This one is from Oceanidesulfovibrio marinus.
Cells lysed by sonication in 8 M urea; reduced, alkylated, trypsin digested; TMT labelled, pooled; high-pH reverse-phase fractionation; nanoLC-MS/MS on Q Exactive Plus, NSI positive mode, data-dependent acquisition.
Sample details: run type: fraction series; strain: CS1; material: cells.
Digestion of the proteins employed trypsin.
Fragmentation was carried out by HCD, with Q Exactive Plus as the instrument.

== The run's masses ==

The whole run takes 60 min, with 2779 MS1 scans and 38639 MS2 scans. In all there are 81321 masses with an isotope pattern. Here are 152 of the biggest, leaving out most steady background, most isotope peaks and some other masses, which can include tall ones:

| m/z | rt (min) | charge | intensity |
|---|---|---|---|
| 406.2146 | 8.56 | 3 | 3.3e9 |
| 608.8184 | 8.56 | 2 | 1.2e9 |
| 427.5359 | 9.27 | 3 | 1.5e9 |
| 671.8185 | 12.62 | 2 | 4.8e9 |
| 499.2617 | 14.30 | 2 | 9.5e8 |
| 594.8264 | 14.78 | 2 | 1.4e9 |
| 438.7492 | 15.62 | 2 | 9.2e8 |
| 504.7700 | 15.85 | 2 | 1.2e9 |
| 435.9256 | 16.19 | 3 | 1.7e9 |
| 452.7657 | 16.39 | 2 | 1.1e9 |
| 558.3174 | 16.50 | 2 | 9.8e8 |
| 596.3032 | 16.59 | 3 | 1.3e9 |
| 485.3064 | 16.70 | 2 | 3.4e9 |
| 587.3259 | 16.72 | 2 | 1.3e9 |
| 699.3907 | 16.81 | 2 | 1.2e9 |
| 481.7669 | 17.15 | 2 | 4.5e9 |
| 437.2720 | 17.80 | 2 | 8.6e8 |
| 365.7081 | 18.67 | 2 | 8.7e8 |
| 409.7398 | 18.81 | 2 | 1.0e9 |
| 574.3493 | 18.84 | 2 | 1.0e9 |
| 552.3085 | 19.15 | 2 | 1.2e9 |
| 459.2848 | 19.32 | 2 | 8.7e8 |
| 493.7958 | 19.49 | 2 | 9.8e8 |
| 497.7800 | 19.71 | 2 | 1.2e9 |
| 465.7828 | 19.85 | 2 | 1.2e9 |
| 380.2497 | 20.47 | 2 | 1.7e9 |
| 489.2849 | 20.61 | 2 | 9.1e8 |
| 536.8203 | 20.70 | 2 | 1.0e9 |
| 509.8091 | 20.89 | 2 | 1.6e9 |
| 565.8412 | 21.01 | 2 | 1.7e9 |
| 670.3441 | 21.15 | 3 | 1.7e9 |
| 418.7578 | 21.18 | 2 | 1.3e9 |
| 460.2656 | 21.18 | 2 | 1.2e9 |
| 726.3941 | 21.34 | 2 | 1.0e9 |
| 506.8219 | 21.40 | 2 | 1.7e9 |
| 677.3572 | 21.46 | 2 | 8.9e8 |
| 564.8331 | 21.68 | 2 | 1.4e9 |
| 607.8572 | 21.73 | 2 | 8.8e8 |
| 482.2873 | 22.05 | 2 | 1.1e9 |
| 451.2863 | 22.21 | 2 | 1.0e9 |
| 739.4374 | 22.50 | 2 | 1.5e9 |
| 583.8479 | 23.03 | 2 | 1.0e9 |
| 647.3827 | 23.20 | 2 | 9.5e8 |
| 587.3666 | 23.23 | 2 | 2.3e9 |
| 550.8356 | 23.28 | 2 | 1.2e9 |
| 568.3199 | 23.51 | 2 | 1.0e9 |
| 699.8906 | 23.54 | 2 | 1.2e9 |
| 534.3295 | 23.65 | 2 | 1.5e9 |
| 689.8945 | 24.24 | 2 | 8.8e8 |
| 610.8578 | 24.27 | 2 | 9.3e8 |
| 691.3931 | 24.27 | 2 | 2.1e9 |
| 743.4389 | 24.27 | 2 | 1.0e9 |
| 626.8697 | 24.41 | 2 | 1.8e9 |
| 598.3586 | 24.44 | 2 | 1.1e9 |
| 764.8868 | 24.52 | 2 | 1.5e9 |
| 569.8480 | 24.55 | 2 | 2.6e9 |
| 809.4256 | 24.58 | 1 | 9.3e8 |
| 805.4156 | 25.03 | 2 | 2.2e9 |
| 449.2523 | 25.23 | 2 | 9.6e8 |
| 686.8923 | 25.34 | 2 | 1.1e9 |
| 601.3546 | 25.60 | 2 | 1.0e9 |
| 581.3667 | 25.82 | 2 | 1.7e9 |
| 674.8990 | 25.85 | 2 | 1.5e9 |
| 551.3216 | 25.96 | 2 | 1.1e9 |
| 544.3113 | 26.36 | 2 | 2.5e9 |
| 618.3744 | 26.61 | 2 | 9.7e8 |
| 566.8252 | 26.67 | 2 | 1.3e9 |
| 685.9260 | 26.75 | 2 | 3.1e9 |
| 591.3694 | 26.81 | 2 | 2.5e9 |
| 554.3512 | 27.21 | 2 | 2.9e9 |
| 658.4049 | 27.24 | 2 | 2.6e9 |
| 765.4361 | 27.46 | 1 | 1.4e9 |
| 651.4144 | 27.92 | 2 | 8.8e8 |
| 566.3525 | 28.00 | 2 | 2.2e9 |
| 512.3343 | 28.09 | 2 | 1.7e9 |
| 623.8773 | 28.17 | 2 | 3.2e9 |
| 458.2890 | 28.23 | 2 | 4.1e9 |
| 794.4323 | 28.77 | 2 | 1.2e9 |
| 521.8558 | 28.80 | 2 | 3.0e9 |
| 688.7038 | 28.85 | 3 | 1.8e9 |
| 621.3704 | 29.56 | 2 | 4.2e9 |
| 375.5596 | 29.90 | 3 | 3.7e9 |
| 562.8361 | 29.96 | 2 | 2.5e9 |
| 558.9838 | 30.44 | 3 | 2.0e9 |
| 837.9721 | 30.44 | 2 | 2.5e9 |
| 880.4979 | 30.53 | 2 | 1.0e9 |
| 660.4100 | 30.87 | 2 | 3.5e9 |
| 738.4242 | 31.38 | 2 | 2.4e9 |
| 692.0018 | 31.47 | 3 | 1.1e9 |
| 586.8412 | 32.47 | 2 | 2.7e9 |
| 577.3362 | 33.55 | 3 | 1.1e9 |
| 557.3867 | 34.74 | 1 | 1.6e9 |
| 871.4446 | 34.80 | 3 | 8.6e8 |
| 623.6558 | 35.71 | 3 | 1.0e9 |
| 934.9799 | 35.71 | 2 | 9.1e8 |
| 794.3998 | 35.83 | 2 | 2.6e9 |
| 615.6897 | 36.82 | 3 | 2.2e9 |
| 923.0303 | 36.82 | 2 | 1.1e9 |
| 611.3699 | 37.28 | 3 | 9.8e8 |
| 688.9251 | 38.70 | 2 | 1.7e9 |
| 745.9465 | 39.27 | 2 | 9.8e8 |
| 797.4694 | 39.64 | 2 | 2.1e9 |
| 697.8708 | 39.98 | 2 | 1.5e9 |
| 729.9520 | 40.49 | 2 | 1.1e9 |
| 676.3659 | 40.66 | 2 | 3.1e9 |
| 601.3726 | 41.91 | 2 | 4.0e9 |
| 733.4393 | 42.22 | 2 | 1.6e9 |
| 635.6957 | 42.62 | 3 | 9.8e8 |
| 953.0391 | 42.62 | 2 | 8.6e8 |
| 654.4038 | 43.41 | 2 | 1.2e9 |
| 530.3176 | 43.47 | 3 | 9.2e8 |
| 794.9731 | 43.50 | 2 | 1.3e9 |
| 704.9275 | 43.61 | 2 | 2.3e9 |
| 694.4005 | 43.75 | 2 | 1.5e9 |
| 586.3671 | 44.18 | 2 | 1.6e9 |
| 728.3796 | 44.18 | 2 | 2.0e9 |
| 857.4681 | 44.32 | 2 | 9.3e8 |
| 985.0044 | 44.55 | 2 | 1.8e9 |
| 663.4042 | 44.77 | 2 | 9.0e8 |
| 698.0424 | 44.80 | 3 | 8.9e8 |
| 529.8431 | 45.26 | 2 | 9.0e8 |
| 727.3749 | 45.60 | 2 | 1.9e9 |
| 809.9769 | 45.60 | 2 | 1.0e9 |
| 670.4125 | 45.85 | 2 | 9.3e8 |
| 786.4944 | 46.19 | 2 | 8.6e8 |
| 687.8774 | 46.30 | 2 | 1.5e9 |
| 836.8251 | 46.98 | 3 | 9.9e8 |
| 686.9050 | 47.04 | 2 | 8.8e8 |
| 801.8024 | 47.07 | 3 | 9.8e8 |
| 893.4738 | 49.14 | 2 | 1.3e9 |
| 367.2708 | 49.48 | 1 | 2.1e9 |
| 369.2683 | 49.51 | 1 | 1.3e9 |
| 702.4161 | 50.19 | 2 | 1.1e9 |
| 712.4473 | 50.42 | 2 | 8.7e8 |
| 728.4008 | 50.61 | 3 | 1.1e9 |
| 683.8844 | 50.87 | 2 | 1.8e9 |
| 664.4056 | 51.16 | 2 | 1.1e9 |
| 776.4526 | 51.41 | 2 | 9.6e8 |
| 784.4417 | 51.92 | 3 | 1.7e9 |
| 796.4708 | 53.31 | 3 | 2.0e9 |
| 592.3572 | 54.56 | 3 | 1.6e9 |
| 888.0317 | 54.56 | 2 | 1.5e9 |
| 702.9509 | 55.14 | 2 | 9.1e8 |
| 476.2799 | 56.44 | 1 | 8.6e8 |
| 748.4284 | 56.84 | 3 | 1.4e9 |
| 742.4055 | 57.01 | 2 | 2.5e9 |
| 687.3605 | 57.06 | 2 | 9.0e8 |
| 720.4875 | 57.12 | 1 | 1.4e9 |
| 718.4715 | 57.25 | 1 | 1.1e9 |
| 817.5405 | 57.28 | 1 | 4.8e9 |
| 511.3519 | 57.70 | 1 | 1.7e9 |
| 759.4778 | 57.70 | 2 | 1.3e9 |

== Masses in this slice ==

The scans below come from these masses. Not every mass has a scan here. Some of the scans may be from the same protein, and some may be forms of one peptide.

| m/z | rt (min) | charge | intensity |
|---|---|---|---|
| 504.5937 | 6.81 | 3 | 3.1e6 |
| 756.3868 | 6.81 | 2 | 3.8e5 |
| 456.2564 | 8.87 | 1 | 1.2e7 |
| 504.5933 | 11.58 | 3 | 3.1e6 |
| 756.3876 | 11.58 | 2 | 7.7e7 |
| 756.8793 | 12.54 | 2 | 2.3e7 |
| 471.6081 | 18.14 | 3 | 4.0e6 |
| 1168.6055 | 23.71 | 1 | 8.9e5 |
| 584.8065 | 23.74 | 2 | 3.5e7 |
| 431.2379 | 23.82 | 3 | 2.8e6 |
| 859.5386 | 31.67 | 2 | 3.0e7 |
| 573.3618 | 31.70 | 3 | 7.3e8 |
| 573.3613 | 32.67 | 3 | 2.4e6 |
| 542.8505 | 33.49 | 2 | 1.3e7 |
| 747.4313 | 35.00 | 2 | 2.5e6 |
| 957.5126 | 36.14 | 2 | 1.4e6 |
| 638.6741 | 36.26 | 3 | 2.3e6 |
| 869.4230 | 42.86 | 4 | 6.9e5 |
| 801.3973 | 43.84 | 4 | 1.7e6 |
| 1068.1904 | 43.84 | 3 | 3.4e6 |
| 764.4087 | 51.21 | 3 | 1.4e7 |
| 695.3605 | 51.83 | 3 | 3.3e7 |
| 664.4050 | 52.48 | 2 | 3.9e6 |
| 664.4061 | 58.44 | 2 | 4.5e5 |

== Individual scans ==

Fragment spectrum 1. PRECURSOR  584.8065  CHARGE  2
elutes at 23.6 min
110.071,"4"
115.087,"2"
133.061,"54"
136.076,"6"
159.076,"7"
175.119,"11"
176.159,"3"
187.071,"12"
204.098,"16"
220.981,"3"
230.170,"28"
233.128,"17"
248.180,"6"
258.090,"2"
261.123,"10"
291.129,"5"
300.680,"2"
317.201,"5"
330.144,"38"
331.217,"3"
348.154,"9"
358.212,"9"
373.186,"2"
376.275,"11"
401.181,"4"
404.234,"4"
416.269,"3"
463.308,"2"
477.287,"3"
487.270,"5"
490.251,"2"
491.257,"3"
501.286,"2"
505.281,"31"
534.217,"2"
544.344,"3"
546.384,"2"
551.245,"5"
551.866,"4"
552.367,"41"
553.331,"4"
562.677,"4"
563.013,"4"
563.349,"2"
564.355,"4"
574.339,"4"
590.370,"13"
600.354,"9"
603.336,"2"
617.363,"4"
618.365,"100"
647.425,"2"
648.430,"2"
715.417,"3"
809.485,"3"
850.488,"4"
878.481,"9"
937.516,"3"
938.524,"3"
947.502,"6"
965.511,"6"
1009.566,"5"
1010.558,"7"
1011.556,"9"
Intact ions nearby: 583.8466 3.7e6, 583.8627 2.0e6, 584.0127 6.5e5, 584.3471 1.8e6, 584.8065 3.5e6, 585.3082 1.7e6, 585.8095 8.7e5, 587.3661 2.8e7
Assignments: 133.061 y1+, 136.076 immonium Y, 159.076 SA internal, 187.071 y2-NH3+, 204.098 y2+, 230.170 whole tag, 233.128 PY-CO internal, 261.123 PY internal, 291.129 y3+, 317.201 b1+, 330.144 PYS-H2O internal, 348.154 PYS internal, 404.234 b2+, 477.287 a3+, 487.270 b3-H2O+, 505.281 b3+, 534.217 y5-NH3+, 551.245 y5+, 590.370 a4+, 600.354 b4-H2O+, 618.365 b4+, 715.417 b5+, 850.488 a6+, 878.481 b6+, 937.516 a7+, 938.524 a7+ isotope, 947.502 b7-H2O+, 965.511 b7+
Proposed sequence: [TMT6plex]-SSTLPYSAN (almost certain)

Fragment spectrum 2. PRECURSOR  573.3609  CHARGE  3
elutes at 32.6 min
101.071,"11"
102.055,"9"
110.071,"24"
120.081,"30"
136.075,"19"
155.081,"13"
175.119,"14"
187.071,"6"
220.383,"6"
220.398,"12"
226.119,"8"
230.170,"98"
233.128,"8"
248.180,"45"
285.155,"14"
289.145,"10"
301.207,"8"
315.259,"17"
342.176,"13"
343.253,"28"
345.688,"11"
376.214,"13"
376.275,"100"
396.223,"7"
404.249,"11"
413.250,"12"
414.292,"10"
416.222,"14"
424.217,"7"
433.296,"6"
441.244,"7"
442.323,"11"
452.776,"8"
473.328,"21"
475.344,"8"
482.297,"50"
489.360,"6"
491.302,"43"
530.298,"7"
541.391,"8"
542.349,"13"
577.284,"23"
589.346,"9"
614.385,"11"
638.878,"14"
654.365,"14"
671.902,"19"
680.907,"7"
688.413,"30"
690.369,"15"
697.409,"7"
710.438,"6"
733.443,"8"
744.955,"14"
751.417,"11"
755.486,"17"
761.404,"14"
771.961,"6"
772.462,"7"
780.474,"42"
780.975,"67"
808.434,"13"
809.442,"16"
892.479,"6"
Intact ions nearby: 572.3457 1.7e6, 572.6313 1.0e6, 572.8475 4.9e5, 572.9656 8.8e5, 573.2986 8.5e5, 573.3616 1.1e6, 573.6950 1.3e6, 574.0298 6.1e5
Assignments: 230.170 whole tag, 315.259 a1+, 343.253 b1+, 376.275 y1+, 442.323 b2+, 482.297 y4++, 491.302 y2+, 541.391 b3+, 589.346 y6++, 614.385 b7++, 638.878 y7++, 671.902 b8++, 688.413 y8++, 755.486 b5+
Proposed sequence: [TMT6plex]-IVVVDK[TMT6plex]DDK[TMT6plex] (almost certain)

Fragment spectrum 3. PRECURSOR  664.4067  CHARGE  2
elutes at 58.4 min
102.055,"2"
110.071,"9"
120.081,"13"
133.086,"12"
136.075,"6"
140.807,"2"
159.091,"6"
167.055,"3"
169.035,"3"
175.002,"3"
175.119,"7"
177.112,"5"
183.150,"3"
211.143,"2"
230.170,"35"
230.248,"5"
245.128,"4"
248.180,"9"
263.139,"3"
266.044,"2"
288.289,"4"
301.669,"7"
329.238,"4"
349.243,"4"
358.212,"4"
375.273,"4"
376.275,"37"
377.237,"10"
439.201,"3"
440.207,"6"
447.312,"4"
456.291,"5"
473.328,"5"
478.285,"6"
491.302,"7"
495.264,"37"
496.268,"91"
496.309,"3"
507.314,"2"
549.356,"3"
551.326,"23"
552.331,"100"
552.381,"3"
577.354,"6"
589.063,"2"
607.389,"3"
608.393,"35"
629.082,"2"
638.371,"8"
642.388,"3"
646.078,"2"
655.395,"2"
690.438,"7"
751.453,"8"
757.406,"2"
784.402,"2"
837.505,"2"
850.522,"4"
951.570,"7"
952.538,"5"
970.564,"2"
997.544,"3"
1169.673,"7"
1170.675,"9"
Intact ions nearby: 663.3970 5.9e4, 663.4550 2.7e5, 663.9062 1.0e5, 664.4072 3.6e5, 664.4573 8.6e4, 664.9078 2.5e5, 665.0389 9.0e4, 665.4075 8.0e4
Assignments: 120.081 immonium F, 230.170 whole tag, 349.243 a1+, 376.275 y1+, 377.237 b1+, 478.285 b2+, 491.302 y2+, 549.356 a3+, 577.354 b3+, 638.371 y3+, 655.395 precursor-H2O++, 690.438 b4+, 751.453 y4+, 837.505 b5+, 850.522 y5+, 951.570 y6+, 952.538 b6+
Proposed sequence: [TMT6plex]-FTVLFDK[TMT6plex] (almost certain)

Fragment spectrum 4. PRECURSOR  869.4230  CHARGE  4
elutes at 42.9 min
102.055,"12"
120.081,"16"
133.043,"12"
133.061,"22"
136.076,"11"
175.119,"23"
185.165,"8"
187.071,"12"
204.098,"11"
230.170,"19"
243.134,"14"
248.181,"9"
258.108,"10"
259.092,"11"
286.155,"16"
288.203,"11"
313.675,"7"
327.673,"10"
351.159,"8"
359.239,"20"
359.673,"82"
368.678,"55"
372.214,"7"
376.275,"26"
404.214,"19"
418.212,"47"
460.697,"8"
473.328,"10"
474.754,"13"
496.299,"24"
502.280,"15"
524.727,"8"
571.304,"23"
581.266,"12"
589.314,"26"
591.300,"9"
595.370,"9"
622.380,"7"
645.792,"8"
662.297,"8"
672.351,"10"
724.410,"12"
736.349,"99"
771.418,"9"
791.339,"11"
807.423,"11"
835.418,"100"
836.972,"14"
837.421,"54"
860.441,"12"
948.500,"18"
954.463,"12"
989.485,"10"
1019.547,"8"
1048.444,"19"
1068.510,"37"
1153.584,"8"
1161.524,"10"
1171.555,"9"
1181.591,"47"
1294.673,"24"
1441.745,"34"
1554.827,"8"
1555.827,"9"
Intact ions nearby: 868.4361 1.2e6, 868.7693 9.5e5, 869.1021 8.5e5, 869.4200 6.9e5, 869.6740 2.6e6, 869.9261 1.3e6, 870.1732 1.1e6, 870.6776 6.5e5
Assignments: 102.055 immonium E, 120.081 immonium F, 175.119 y1+, 187.071 AD internal, 230.170 whole tag, 243.134 EI internal, 258.108 QE internal, 288.203 y2+, 359.239 y3+, 496.299 y4+, 502.280 b3+, 571.304 b4-H2O+, 589.314 b4+, 591.300 y10++, 595.370 y5+, 672.351 b5-CH4SO+, 724.410 y6+, 736.349 b5+, 771.418 b6-CH4SO+, 807.423 a6+, 835.418 b6+, 948.500 b7+, 954.463 y8+, 1019.547 b8+, 1068.510 y9+, 1181.591 y10+, 1294.673 y11+, 1441.745 y12+, 1554.827 y13+, 1555.827 y13+ isotope
Proposed sequence: [TMT6plex]-SANSM[Oxidation]VIADGDGDGQQEIFIINDDEVHALR (almost certain)

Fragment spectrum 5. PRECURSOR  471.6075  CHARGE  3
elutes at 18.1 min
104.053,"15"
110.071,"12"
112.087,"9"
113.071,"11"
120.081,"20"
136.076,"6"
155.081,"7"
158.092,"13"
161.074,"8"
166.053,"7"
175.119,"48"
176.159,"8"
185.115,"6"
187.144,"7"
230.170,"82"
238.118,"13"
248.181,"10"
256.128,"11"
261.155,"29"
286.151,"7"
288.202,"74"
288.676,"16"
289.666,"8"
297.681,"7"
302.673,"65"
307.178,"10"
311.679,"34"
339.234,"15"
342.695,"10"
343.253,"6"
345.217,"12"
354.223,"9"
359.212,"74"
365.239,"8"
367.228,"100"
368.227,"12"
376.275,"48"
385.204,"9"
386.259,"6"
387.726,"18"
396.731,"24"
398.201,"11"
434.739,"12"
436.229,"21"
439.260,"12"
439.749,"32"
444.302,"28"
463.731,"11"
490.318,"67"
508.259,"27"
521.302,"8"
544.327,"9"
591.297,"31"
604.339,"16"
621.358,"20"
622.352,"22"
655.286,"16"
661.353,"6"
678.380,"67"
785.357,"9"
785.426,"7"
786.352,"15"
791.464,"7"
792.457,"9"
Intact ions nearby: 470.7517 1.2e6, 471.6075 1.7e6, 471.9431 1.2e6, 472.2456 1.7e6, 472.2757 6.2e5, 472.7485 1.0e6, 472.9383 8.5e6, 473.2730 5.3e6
Assignments: 104.053 immonium M, 110.071 immonium H, 155.081 PG internal, 230.170 whole tag, 238.118 PGT-H2O internal, 256.128 PGT internal, 261.155 b3++, 302.673 b4-H2O++, 311.679 b4++, 339.234 a1+, 359.212 b5-H2O++, 367.228 b1+, 376.275 y1+, 387.726 b6-H2O++, 396.731 b6++, 490.318 y2+, 521.302 b3+, 604.339 b4-H2O+, 621.358 y3+, 622.352 b4+, 661.353 y4-NH3+, 678.380 y4+, 791.464 y5+, 792.457 b6+
Proposed sequence: [TMT6plex]-HPGTLGMNK[TMT6plex] (almost certain)

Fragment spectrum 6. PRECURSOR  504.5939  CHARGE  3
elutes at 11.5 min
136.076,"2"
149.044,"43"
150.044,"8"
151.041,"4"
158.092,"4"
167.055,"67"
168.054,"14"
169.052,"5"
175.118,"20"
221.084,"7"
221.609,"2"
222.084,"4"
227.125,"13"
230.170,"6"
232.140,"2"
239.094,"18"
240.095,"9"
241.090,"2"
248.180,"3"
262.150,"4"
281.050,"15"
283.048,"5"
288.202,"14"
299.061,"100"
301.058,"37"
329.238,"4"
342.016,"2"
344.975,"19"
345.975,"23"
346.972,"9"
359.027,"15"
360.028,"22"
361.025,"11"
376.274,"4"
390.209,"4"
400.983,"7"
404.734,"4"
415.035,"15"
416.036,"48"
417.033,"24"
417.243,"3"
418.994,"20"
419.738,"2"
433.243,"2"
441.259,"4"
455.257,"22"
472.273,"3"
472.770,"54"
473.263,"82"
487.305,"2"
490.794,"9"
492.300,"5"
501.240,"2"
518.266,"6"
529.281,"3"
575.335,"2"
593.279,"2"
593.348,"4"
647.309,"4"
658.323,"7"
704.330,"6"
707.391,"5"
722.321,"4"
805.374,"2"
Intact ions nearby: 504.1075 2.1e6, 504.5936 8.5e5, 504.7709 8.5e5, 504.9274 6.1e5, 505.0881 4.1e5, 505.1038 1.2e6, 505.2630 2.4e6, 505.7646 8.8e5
Assignments: 136.076 immonium Y, 158.092 y1-NH3+, 175.118 y1+, 230.170 whole tag, 262.150 y2+, 329.238 b1+, 390.209 y3+, 492.300 b2+, 501.240 y4-NH3+, 518.266 y4+, 575.335 b3-H2O+, 593.348 b3+, 647.309 y5+, 704.330 y6+, 707.391 b4+, 805.374 y7+
Proposed sequence: [TMT6plex]-VYTNTGEQQSR (highly likely)

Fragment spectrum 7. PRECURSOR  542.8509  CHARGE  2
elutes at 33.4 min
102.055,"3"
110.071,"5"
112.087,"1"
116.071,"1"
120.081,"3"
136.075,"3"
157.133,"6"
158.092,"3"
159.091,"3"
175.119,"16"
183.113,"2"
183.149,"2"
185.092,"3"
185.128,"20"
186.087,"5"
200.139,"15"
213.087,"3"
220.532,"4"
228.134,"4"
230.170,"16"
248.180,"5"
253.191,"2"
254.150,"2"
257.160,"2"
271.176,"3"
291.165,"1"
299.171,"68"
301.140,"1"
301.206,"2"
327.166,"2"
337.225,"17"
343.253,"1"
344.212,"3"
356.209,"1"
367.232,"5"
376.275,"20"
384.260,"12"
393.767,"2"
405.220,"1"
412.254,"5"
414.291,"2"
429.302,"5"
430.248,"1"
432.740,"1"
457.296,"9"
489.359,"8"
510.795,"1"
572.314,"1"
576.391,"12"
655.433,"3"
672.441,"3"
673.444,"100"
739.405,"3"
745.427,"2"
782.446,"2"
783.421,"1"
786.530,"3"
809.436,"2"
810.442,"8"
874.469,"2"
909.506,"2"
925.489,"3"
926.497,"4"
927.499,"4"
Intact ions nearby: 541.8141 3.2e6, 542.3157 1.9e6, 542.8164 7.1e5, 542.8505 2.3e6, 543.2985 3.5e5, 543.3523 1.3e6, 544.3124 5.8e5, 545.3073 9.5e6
Assignments: 157.133 a2+, 158.092 AN-CO internal, 185.092 PS internal, 185.128 b2+, 186.087 AN internal, 200.139 NL-CO internal, 228.134 NL internal, 230.170 whole tag, 271.176 a3+, 299.171 b3+, 337.225 y4++, 376.275 y1+, 384.260 a4+, 393.767 y5++, 412.254 b4+, 489.359 y2+, 576.391 y3+, 655.433 y4-H2O+, 673.444 y4+, 786.530 y5+
Proposed sequence: LANLPSLK[TMT6plex] (almost certain)

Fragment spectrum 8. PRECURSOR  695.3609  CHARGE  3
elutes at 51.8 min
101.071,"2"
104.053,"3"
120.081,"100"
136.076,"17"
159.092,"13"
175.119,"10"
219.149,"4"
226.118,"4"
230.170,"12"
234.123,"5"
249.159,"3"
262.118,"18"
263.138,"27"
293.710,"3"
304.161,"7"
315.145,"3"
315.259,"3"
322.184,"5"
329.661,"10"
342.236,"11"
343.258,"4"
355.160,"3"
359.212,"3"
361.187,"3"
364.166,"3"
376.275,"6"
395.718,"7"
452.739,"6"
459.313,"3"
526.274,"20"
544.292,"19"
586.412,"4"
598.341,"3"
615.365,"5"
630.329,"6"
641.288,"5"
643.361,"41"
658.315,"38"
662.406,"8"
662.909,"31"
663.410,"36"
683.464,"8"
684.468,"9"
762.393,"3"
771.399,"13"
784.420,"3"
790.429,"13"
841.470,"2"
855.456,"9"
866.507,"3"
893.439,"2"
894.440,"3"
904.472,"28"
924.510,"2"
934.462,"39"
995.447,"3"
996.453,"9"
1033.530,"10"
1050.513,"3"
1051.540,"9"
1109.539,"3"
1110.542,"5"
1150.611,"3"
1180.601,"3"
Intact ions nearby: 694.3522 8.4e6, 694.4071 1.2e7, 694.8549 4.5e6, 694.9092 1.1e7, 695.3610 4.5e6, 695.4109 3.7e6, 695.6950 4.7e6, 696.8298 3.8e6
Assignments: 101.071 immonium Q, 120.081 immonium F, 136.076 immonium Y, 175.119 y1+, 226.118 PQ internal, 230.170 whole tag, 234.123 FN-CO internal, 262.118 FN internal, 263.138 VY internal, 304.161 y2+, 329.661 y5++, 355.160 PQE internal, 359.212 b1+, 361.187 NVF internal, 544.292 b3+, 615.365 a4+, 641.288 y5-NH3+, 643.361 b4+, 658.315 y5+, 771.399 y6+, 790.429 b5+, 904.472 b6+, 934.462 y7+, 1033.530 y8+, 1051.540 b7+, 1150.611 b8+, 1180.601 y9+
Proposed sequence: [TMT6plex]-EANVFNFVYLPQEER (almost certain)

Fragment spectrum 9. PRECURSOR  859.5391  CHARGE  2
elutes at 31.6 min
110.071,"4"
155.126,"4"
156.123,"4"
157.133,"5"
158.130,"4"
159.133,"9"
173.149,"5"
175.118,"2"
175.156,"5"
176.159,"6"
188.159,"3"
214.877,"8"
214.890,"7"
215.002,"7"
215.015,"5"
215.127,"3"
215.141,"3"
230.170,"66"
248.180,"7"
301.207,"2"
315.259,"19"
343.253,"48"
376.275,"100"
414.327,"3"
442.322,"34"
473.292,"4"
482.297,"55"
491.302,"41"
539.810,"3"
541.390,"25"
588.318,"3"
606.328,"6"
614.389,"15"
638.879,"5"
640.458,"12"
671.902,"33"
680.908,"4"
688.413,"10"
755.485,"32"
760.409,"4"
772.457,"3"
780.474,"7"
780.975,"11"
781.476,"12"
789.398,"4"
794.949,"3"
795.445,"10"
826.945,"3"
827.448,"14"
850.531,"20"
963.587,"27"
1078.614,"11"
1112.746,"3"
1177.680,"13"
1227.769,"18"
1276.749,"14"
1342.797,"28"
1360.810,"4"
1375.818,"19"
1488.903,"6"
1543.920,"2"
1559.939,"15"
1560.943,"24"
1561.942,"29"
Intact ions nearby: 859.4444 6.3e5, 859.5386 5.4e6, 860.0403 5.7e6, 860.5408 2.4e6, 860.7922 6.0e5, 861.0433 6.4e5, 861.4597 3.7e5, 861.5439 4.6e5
Same neutral mass as scan 2, at another charge. Recurring here: that scan's b5+, b7++, b8++, y1+, y2+, y4++, y7++ and y8++.
Assignments: 230.170 whole tag, 315.259 a1+, 343.253 b1+, 376.275 y1+, 414.327 a2+, 442.322 b2+, 473.292 y2-H2O+, 482.297 y4++, 491.302 y2+, 539.810 y5++, 541.390 b3+, 588.318 y3-H2O+, 606.328 y3+, 614.389 b7++, 638.879 y7++, 640.458 b4+, 671.902 b8++, 688.413 y8++, 755.485 b5+, 850.531 precursor-H2O++, 963.587 y4+, 1078.614 y5+, 1112.746 b6+, 1177.680 y6+, 1227.769 b7+, 1276.749 y7+, 1342.797 b8+, 1375.818 y8+
Proposed sequence: [TMT6plex]-IVVVDK[TMT6plex]DDK[TMT6plex] (almost certain)

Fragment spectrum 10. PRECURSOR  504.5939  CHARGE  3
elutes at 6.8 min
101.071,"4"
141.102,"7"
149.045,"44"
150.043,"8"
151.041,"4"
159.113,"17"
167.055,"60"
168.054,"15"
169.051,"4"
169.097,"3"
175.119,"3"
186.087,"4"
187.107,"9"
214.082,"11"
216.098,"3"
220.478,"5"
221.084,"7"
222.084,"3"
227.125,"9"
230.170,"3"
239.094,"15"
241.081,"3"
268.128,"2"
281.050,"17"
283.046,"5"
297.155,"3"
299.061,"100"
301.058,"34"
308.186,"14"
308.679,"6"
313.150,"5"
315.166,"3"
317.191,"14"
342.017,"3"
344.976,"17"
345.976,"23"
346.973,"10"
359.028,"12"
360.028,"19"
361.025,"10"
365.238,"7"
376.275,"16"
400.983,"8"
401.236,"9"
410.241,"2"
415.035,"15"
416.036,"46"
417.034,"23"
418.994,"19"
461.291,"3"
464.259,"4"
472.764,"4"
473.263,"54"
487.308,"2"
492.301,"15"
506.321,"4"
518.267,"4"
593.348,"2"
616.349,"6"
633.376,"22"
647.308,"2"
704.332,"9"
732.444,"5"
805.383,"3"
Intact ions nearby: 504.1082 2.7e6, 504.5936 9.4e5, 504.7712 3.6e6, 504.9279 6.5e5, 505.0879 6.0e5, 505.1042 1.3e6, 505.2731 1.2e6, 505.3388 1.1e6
The same precursor as scan 6, but 5 min earlier. The peaks in common include that scan's b2+, b3+, y1+, y4+, y5+, y6+ and y7+.
Assignments: 101.071 immonium Q, 175.119 y1+, 230.170 whole tag, 492.301 b2+, 518.267 y4+, 593.348 b3+, 647.308 y5+, 704.332 y6+, 805.383 y7+
Proposed sequence: [TMT6plex]-VYTNTGEQQSR (highly likely)

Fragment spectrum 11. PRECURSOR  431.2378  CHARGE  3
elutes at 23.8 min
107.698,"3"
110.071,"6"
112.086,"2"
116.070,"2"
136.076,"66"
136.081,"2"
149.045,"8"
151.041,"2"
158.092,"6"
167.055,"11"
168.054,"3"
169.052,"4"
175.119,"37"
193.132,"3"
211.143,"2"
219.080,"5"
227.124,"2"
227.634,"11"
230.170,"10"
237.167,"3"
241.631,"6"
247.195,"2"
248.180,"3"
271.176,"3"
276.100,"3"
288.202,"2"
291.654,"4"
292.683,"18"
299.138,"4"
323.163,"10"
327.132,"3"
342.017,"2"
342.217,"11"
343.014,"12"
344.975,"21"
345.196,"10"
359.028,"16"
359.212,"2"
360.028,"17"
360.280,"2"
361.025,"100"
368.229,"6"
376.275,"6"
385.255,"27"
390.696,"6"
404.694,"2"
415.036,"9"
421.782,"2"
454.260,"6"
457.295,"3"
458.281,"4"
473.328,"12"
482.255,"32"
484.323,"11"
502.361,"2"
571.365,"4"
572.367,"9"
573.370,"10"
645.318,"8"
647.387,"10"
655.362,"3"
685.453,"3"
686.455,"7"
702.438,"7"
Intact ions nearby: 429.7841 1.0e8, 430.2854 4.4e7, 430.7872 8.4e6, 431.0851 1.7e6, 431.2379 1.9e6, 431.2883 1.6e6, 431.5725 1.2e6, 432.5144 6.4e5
Assignments: 110.071 immonium H, 112.086 immonium R-NH3, 136.076 immonium Y, 158.092 y1-NH3+, 175.119 y1+, 193.132 y3++, 230.170 whole tag, 241.631 b2++, 271.176 y2-NH3+, 288.202 y2+, 323.163 b3++, 345.196 b1+, 368.229 y3-NH3+, 385.255 y3+, 404.694 b4++, 454.260 a2+, 482.255 b2+, 484.323 y4+, 645.318 b3+, 647.387 y5+
Proposed sequence: [TMT6plex]-DHYYVPLR (almost certain)

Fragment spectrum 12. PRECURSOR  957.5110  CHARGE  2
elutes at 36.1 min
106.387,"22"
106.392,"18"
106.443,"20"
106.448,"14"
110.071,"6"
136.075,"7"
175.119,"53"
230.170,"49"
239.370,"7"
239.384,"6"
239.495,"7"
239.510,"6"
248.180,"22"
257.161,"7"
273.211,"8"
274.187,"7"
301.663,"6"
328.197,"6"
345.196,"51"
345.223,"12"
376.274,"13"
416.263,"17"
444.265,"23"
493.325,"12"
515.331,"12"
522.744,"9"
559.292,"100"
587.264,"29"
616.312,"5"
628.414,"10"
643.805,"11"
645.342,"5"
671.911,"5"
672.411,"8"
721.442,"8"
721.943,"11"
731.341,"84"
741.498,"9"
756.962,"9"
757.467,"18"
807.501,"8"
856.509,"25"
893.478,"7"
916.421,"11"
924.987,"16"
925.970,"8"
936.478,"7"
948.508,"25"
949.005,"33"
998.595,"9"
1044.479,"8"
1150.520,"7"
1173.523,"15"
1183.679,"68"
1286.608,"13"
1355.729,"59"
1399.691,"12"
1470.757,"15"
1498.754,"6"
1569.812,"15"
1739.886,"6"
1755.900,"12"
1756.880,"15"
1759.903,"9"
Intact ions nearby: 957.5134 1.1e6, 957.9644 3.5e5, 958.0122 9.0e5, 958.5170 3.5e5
Assignments: 175.119 y1+, 230.170 whole tag, 257.161 y2-NH3+, 274.187 y2+, 328.197 y3-NH3+, 345.196 b1+, 345.223 y3+, 416.263 y4+, 444.265 b2+, 515.331 y5+, 559.292 b3+, 616.312 b4+, 628.414 y6+, 731.341 b5+, 741.498 y7+, 916.421 b7+, 948.508 precursor-H2O++, 949.005 precursor-NH3++, 998.595 y9+, 1044.479 b8+, 1173.523 b9+, 1183.679 y11+, 1286.608 b10+, 1355.729 y13+, 1399.691 b11+, 1470.757 y14+, 1498.754 b12+, 1739.886 b15+
Proposed sequence: [TMT6plex]-DVDGDGQQEIIVAAVR (almost certain)

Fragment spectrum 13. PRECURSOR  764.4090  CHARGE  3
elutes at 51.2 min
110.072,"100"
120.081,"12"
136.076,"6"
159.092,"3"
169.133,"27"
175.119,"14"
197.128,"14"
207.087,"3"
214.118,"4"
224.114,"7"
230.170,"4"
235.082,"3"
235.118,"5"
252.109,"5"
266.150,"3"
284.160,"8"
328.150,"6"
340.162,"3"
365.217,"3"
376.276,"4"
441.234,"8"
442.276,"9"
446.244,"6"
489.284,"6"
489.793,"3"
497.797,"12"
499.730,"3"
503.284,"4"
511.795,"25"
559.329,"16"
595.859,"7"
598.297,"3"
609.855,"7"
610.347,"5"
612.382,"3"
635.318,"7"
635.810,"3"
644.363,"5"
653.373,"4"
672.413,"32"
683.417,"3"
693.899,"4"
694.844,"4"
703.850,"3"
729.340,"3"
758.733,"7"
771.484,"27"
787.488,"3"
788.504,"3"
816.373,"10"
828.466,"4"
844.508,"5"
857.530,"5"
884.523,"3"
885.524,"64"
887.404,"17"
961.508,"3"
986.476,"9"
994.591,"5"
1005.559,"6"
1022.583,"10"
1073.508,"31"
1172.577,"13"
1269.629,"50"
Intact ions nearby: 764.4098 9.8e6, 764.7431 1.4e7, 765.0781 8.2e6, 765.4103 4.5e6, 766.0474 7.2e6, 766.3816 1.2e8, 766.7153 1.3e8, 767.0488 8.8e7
Assignments: 110.072 immonium H, 120.081 immonium F, 169.133 PV-CO internal, 175.119 y1+, 197.128 PV internal, 214.118 VN internal, 224.114 NH-CO internal, 230.170 whole tag, 235.118 HP internal, 252.109 NH internal, 266.150 PVS-H2O internal, 284.160 PVS internal, 446.244 b2+, 503.284 b7-NH3++, 511.795 b7++, 559.329 b3+, 598.297 y4+, 609.855 b9++, 635.318 y11++, 644.363 b10-H2O++, 653.373 b10++, 672.413 b4+, 693.899 b11-H2O++, 694.844 y12-H2O++, 703.850 y12++, 729.340 y5+, 758.733 precursor-NH3+++, 771.484 b5+, 816.373 y6+, 857.530 a6+, 885.524 b6+, 887.404 y7+, 986.476 y8+, 994.591 a7+, 1005.559 b7-NH3+, 1022.583 b7+, 1073.508 y9+, 1172.577 y10+, 1269.629 y11+
Proposed sequence: [TMT6plex]-SELLVNHPVSVASMFFER (almost certain)

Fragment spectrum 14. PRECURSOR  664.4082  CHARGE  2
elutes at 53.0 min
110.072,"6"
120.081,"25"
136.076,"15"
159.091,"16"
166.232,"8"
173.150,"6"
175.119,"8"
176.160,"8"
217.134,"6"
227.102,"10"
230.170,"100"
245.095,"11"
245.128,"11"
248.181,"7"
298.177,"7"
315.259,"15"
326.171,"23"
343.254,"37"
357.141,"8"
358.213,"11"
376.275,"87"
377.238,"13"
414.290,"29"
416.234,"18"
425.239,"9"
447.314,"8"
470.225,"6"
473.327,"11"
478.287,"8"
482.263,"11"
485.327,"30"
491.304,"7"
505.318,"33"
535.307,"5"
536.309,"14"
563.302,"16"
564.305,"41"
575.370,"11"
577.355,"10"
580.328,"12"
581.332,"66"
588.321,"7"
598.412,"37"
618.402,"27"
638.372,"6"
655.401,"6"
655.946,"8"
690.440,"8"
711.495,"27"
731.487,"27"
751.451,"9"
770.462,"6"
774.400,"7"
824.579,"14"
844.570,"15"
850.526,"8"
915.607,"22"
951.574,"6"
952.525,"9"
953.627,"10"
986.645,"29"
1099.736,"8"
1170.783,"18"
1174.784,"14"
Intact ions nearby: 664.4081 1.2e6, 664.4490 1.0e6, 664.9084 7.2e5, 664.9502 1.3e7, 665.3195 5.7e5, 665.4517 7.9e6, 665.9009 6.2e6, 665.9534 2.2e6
Same precursor as scan 3, but 5 min earlier. Shared peaks include that scan's b3+, b4+, y1+, y2+, y3+, y4+, y5+ and y6+.
Assignments: 120.081 immonium F, 230.170 whole tag, 376.275 y1+, 377.238 b1+, 478.287 b2+, 491.304 y2+, 577.355 b3+, 638.372 y3+, 655.401 precursor-H2O++, 690.440 b4+, 751.451 y4+, 850.526 y5+, 951.574 y6+
Proposed sequence: [TMT6plex]-FTVLFDK[TMT6plex] (almost certain)
Looks chimeric with: [TMT6plex]-LAALLIEK[TMT6plex], 2+, precursor 664.95. Ions: 414.290 b2+, 485.327 b3+, 505.318 y2+, 598.412 b4+, 618.402 y3+, 711.495 b5+, 731.487 y4+, 824.579 b6+, 844.570 y5+, 915.607 y6+, 953.627 b7+, 986.645 y7+

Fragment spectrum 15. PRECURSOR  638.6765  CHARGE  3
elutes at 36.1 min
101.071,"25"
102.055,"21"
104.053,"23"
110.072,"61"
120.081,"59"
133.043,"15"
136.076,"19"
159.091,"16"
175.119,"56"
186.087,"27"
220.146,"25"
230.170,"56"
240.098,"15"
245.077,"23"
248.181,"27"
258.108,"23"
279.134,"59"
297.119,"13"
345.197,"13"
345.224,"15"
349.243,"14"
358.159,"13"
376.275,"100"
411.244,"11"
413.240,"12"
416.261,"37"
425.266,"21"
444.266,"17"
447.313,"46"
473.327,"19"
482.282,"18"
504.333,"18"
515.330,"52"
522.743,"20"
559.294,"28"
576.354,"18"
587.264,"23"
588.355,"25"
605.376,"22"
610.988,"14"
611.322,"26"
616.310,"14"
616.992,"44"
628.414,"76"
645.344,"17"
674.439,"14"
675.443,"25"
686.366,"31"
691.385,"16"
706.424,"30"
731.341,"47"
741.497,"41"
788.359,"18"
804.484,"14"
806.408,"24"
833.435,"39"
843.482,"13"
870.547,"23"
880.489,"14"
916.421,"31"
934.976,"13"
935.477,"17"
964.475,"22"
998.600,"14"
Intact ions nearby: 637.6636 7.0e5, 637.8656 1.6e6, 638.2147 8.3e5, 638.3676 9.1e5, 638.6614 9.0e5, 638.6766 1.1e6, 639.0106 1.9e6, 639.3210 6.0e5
Same neutral mass as scan 12, in a different charge state and at about the same time. Recurring here: that scan's b7+, y1+, y3+, y4+, y5+, y6+, y7+ and y9+.
Assignments: 101.071 immonium Q, 102.055 immonium E, 175.119 y1+, 230.170 whole tag, 345.197 b1+, 345.224 y3+, 416.261 y4+, 444.266 b2+, 515.330 y5+, 559.294 b3+, 616.310 b4+, 628.414 y6+, 731.341 b5+, 741.497 y7+, 788.359 b6+, 870.547 y8+, 916.421 b7+, 998.600 y9+
Proposed sequence: [TMT6plex]-DVDGDGQQEIIVAAVR (almost certain)

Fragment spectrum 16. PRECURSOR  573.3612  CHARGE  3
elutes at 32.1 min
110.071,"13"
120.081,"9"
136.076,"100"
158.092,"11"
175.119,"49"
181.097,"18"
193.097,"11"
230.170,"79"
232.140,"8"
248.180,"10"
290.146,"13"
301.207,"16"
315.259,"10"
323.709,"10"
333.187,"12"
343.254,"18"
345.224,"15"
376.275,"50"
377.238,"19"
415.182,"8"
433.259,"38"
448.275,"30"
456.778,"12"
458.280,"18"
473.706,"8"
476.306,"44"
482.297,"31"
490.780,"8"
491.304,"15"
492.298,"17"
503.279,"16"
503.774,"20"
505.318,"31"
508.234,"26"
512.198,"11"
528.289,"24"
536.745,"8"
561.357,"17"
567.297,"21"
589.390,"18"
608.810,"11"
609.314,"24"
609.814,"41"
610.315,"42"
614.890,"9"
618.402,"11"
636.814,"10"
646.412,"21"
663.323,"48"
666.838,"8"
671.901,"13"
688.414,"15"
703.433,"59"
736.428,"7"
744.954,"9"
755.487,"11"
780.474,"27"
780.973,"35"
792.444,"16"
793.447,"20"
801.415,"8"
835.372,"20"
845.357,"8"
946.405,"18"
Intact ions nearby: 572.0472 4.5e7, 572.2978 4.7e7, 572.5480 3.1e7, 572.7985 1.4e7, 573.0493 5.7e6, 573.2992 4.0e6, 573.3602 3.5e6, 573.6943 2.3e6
The same precursor as scan 2. The peaks in common include that scan's b1+, b5+, b8++, y1+, y2+, y4++ and y8++.
Assignments: 230.170 whole tag, 315.259 a1+, 343.254 b1+, 376.275 y1+, 482.297 y4++, 491.304 y2+, 671.901 b8++, 688.414 y8++, 755.487 b5+
Proposed sequence: [TMT6plex]-IVVVDK[TMT6plex]DDK[TMT6plex] (highly likely)

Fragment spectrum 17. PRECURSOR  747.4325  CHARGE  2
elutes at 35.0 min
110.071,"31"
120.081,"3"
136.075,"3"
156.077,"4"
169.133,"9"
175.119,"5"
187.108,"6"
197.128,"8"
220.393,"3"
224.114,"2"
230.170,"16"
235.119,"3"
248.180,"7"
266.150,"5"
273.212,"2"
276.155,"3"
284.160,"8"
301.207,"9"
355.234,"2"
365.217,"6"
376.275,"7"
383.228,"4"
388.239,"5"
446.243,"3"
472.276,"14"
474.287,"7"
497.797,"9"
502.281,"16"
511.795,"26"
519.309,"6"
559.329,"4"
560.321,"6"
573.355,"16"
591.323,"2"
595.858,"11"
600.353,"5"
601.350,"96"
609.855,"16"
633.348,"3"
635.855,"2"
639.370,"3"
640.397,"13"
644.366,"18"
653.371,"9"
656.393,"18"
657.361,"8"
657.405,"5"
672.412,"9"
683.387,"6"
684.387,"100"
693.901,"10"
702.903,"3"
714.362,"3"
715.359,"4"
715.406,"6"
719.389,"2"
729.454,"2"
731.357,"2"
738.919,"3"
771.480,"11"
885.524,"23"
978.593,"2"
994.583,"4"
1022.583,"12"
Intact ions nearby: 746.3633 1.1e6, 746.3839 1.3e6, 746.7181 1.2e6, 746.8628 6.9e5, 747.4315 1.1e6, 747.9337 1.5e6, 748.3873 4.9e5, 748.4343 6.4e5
Against scan 13, this peptide measures about 797.35 Da lighter. The peaks in common include that scan's b3+, b4+, b5+, b6+, b7+, b7++, b9++ and b10++. Moved by the same mass: scan 13's y9+ to 276.155 (y3+ here), y11+ to 472.276 (y5+ here).
Assignments: 110.071 immonium H, 169.133 PV-CO internal, 187.108 VS internal, 197.128 PV internal, 230.170 whole tag, 235.119 HP internal, 266.150 PVS-H2O internal, 276.155 y3+, 284.160 PVS internal, 383.228 PVSV internal, 446.243 b2+, 472.276 y5+, 511.795 b7++, 559.329 b3+, 560.321 b8++, 591.323 y6-H2O+, 609.855 b9++, 644.366 b10-H2O++, 653.371 b10++, 672.412 b4+, 693.901 b11-H2O++, 702.903 b11++, 738.919 precursor-NH3++, 771.480 b5+, 885.524 b6+, 994.583 a7+, 1022.583 b7+
Proposed sequence: [TMT6plex]-SELLVNHPVSVA (almost certain)

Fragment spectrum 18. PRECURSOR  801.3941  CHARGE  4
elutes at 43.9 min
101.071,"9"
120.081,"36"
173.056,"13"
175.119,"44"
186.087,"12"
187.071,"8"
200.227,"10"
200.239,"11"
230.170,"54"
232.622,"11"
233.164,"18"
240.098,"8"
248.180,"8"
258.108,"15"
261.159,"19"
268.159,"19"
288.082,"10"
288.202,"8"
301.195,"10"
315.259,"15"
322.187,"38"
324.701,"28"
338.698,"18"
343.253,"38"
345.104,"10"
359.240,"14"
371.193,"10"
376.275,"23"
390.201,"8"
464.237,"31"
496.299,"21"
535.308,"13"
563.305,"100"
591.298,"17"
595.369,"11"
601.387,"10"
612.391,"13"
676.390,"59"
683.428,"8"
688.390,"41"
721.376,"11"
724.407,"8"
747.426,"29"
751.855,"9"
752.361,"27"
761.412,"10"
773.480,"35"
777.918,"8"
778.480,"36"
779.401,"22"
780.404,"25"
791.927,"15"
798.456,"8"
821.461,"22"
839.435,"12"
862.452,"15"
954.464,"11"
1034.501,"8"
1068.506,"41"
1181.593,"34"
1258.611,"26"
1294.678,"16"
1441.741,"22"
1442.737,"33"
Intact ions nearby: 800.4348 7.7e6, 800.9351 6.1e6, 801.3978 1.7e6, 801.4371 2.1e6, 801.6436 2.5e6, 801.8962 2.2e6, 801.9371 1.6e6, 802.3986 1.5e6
Compared with scan 4, this peptide measures about 272.12 Da lighter. The peaks in common include that scan's y5+, y6+, y8+, y9+, y10+, y10++, y11+ and y12+. Shifted by that mass: that scan's b5+ to 464.237 (b2+ here), b6+ to 563.305 (b3+ here), b7+ to 676.390 (b4+ here), b8+ to 747.426 (b5+ here).
Assignments: 101.071 immonium Q, 120.081 immonium F, 173.056 DG internal, 175.119 y1+, 186.087 GQ internal, 187.071 AD internal, 230.170 whole tag, 233.164 IF-CO internal, 240.098 QE-H2O internal, 258.108 QE internal, 261.159 IF internal, 288.082 DGD internal, 288.202 y2+, 322.187 HAL internal, 345.104 NDD internal, 359.240 y3+, 371.193 QEI internal, 390.201 EIF internal, 464.237 b2+, 496.299 y4+, 535.308 a3+, 563.305 b3+, 591.298 y10++, 595.369 y5+, 612.391 b4-CH4SO+, 676.390 b4+, 683.428 b5-CH4SO+, 721.376 y12++, 724.407 y6+, 747.426 b5+, 777.918 y13++, 798.456 b6-CH4SO+, 839.435 y7+, 862.452 b6+, 954.464 y8+, 1034.501 b8+, 1068.506 y9+, 1181.593 y10+, 1294.678 y11+, 1441.741 y12+, 1442.737 y12+ isotope
Proposed sequence: [TMT6plex]-SM[Oxidation]VIADGDGDGQQEIFIINDDEVHALR (almost certain)

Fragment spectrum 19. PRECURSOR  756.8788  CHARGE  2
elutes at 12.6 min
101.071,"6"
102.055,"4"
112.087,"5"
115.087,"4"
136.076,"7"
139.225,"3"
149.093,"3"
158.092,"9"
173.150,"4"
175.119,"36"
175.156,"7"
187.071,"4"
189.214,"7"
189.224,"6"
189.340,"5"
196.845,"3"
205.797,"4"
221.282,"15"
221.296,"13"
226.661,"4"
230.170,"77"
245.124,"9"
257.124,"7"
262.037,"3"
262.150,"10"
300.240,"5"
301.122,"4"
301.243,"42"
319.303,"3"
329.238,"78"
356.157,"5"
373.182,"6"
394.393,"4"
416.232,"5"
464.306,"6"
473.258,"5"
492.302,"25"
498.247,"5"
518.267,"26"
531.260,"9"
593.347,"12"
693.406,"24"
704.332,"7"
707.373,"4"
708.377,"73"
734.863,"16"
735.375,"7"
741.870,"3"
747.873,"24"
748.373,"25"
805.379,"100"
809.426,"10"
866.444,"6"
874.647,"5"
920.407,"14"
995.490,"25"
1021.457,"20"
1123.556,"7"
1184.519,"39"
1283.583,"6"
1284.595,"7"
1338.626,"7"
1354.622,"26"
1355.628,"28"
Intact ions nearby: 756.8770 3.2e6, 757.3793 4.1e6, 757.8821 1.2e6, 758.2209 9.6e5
Against scan 6, the neutral mass is about 0.98 Da heavier. Recurring here: scan 6's b1+, b2+, b3+, y1+, y2+, y4+, y6+ and y7+. Shifted by that mass: scan 6's b4+ to 708.377.
Assignments: 101.071 immonium Q, 102.055 immonium E, 112.087 immonium R-NH3, 136.076 immonium Y, 158.092 y1-NH3+, 175.119 y1+, 187.071 GE internal, 230.170 whole tag, 245.124 y2-NH3+, 257.124 QQ internal, 262.150 y2+, 301.243 a1+, 329.238 b1+, 373.182 y3-NH3+, 464.306 a2+, 492.302 b2+, 518.267 y4+, 593.347 b3+, 704.332 y6+, 708.377 b4+, 747.873 precursor-H2O++, 748.373 precursor-H2O++ isotope, 805.379 y7+, 809.426 b5+, 866.444 b6+, 920.407 y8+, 995.490 b7+, 1021.457 y9+, 1123.556 b8+, 1184.519 y10+, 1338.626 b10+
Proposed sequence: [TMT6plex]-VYTN[Deamidated]TGEQQSR (almost certain)

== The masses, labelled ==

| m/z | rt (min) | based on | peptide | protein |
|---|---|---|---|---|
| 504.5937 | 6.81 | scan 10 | [TMT6plex]-VYTNTGEQQSR | VCBS repeat-containing protein (A0ABX6NKH0) |
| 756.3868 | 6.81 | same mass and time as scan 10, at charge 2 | [TMT6plex]-VYTNTGEQQSR | VCBS repeat-containing protein (A0ABX6NKH0) |
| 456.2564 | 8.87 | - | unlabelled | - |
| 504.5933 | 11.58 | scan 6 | [TMT6plex]-VYTNTGEQQSR | VCBS repeat-containing protein (A0ABX6NKH0) |
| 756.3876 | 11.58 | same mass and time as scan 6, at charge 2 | [TMT6plex]-VYTNTGEQQSR | VCBS repeat-containing protein (A0ABX6NKH0) |
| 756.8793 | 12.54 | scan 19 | [TMT6plex]-VYTN[Deamidated]TGEQQSR | VCBS repeat-containing protein (A0ABX6NKH0) |
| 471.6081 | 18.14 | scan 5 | [TMT6plex]-HPGTLGMNK[TMT6plex] | VCBS repeat-containing protein (A0ABX6NKH0) |
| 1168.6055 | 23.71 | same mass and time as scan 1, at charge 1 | [TMT6plex]-SSTLPYSAN | VCBS repeat-containing protein (A0ABX6NKH0) |
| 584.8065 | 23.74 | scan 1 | [TMT6plex]-SSTLPYSAN | VCBS repeat-containing protein (A0ABX6NKH0) |
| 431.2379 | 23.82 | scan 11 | [TMT6plex]-DHYYVPLR | VCBS repeat-containing protein (A0ABX6NKH0) |
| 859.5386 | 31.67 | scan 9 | [TMT6plex]-IVVVDK[TMT6plex]DDK[TMT6plex] | VCBS repeat-containing protein (A0ABX6NKH0) |
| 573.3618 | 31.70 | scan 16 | [TMT6plex]-IVVVDK[TMT6plex]DDK[TMT6plex] | VCBS repeat-containing protein (A0ABX6NKH0) |
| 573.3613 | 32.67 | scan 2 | [TMT6plex]-IVVVDK[TMT6plex]DDK[TMT6plex] | VCBS repeat-containing protein (A0ABX6NKH0) |
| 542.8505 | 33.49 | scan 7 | LANLPSLK[TMT6plex] | VCBS repeat-containing protein (A0ABX6NKH0) |
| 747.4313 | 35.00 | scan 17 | [TMT6plex]-SELLVNHPVSVA | VCBS repeat-containing protein (A0ABX6NKH0) |
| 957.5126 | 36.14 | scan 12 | [TMT6plex]-DVDGDGQQEIIVAAVR | VCBS repeat-containing protein (A0ABX6NKH0) |
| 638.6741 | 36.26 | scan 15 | [TMT6plex]-DVDGDGQQEIIVAAVR | VCBS repeat-containing protein (A0ABX6NKH0) |
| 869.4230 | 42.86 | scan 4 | [TMT6plex]-SANSM[Oxidation]VIADGDGDGQQEIFIINDDEVHALR | VCBS repeat-containing protein (A0ABX6NKH0) |
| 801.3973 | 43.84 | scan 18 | [TMT6plex]-SM[Oxidation]VIADGDGDGQQEIFIINDDEVHALR | VCBS repeat-containing protein (A0ABX6NKH0) |
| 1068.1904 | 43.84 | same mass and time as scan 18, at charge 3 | [TMT6plex]-SM[Oxidation]VIADGDGDGQQEIFIINDDEVHALR | VCBS repeat-containing protein (A0ABX6NKH0) |
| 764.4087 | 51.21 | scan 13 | [TMT6plex]-SELLVNHPVSVASMFFER | VCBS repeat-containing protein (A0ABX6NKH0) |
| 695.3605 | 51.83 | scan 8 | [TMT6plex]-EANVFNFVYLPQEER | VCBS repeat-containing protein (A0ABX6NKH0) |
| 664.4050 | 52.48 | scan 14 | [TMT6plex]-FTVLFDK[TMT6plex] | VCBS repeat-containing protein (A0ABX6NKH0) |
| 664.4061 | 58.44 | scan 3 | [TMT6plex]-FTVLFDK[TMT6plex] | VCBS repeat-containing protein (A0ABX6NKH0) |

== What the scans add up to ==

- Scans 1, 2, 3, 4, 5, 6, 7, 8, 9, 10, 11, 12, 13, 14, 15, 16, 17, 18 and 19: 13 peptides of VCBS repeat-containing protein (E8L03_15220, A0ABX6NKH0). These scans cover residues 73-80, 211-246, 274-289, 316-322, 376-390, 393-401, 404-414, 443-450, 462-479 and 534-542 of its 570 residues.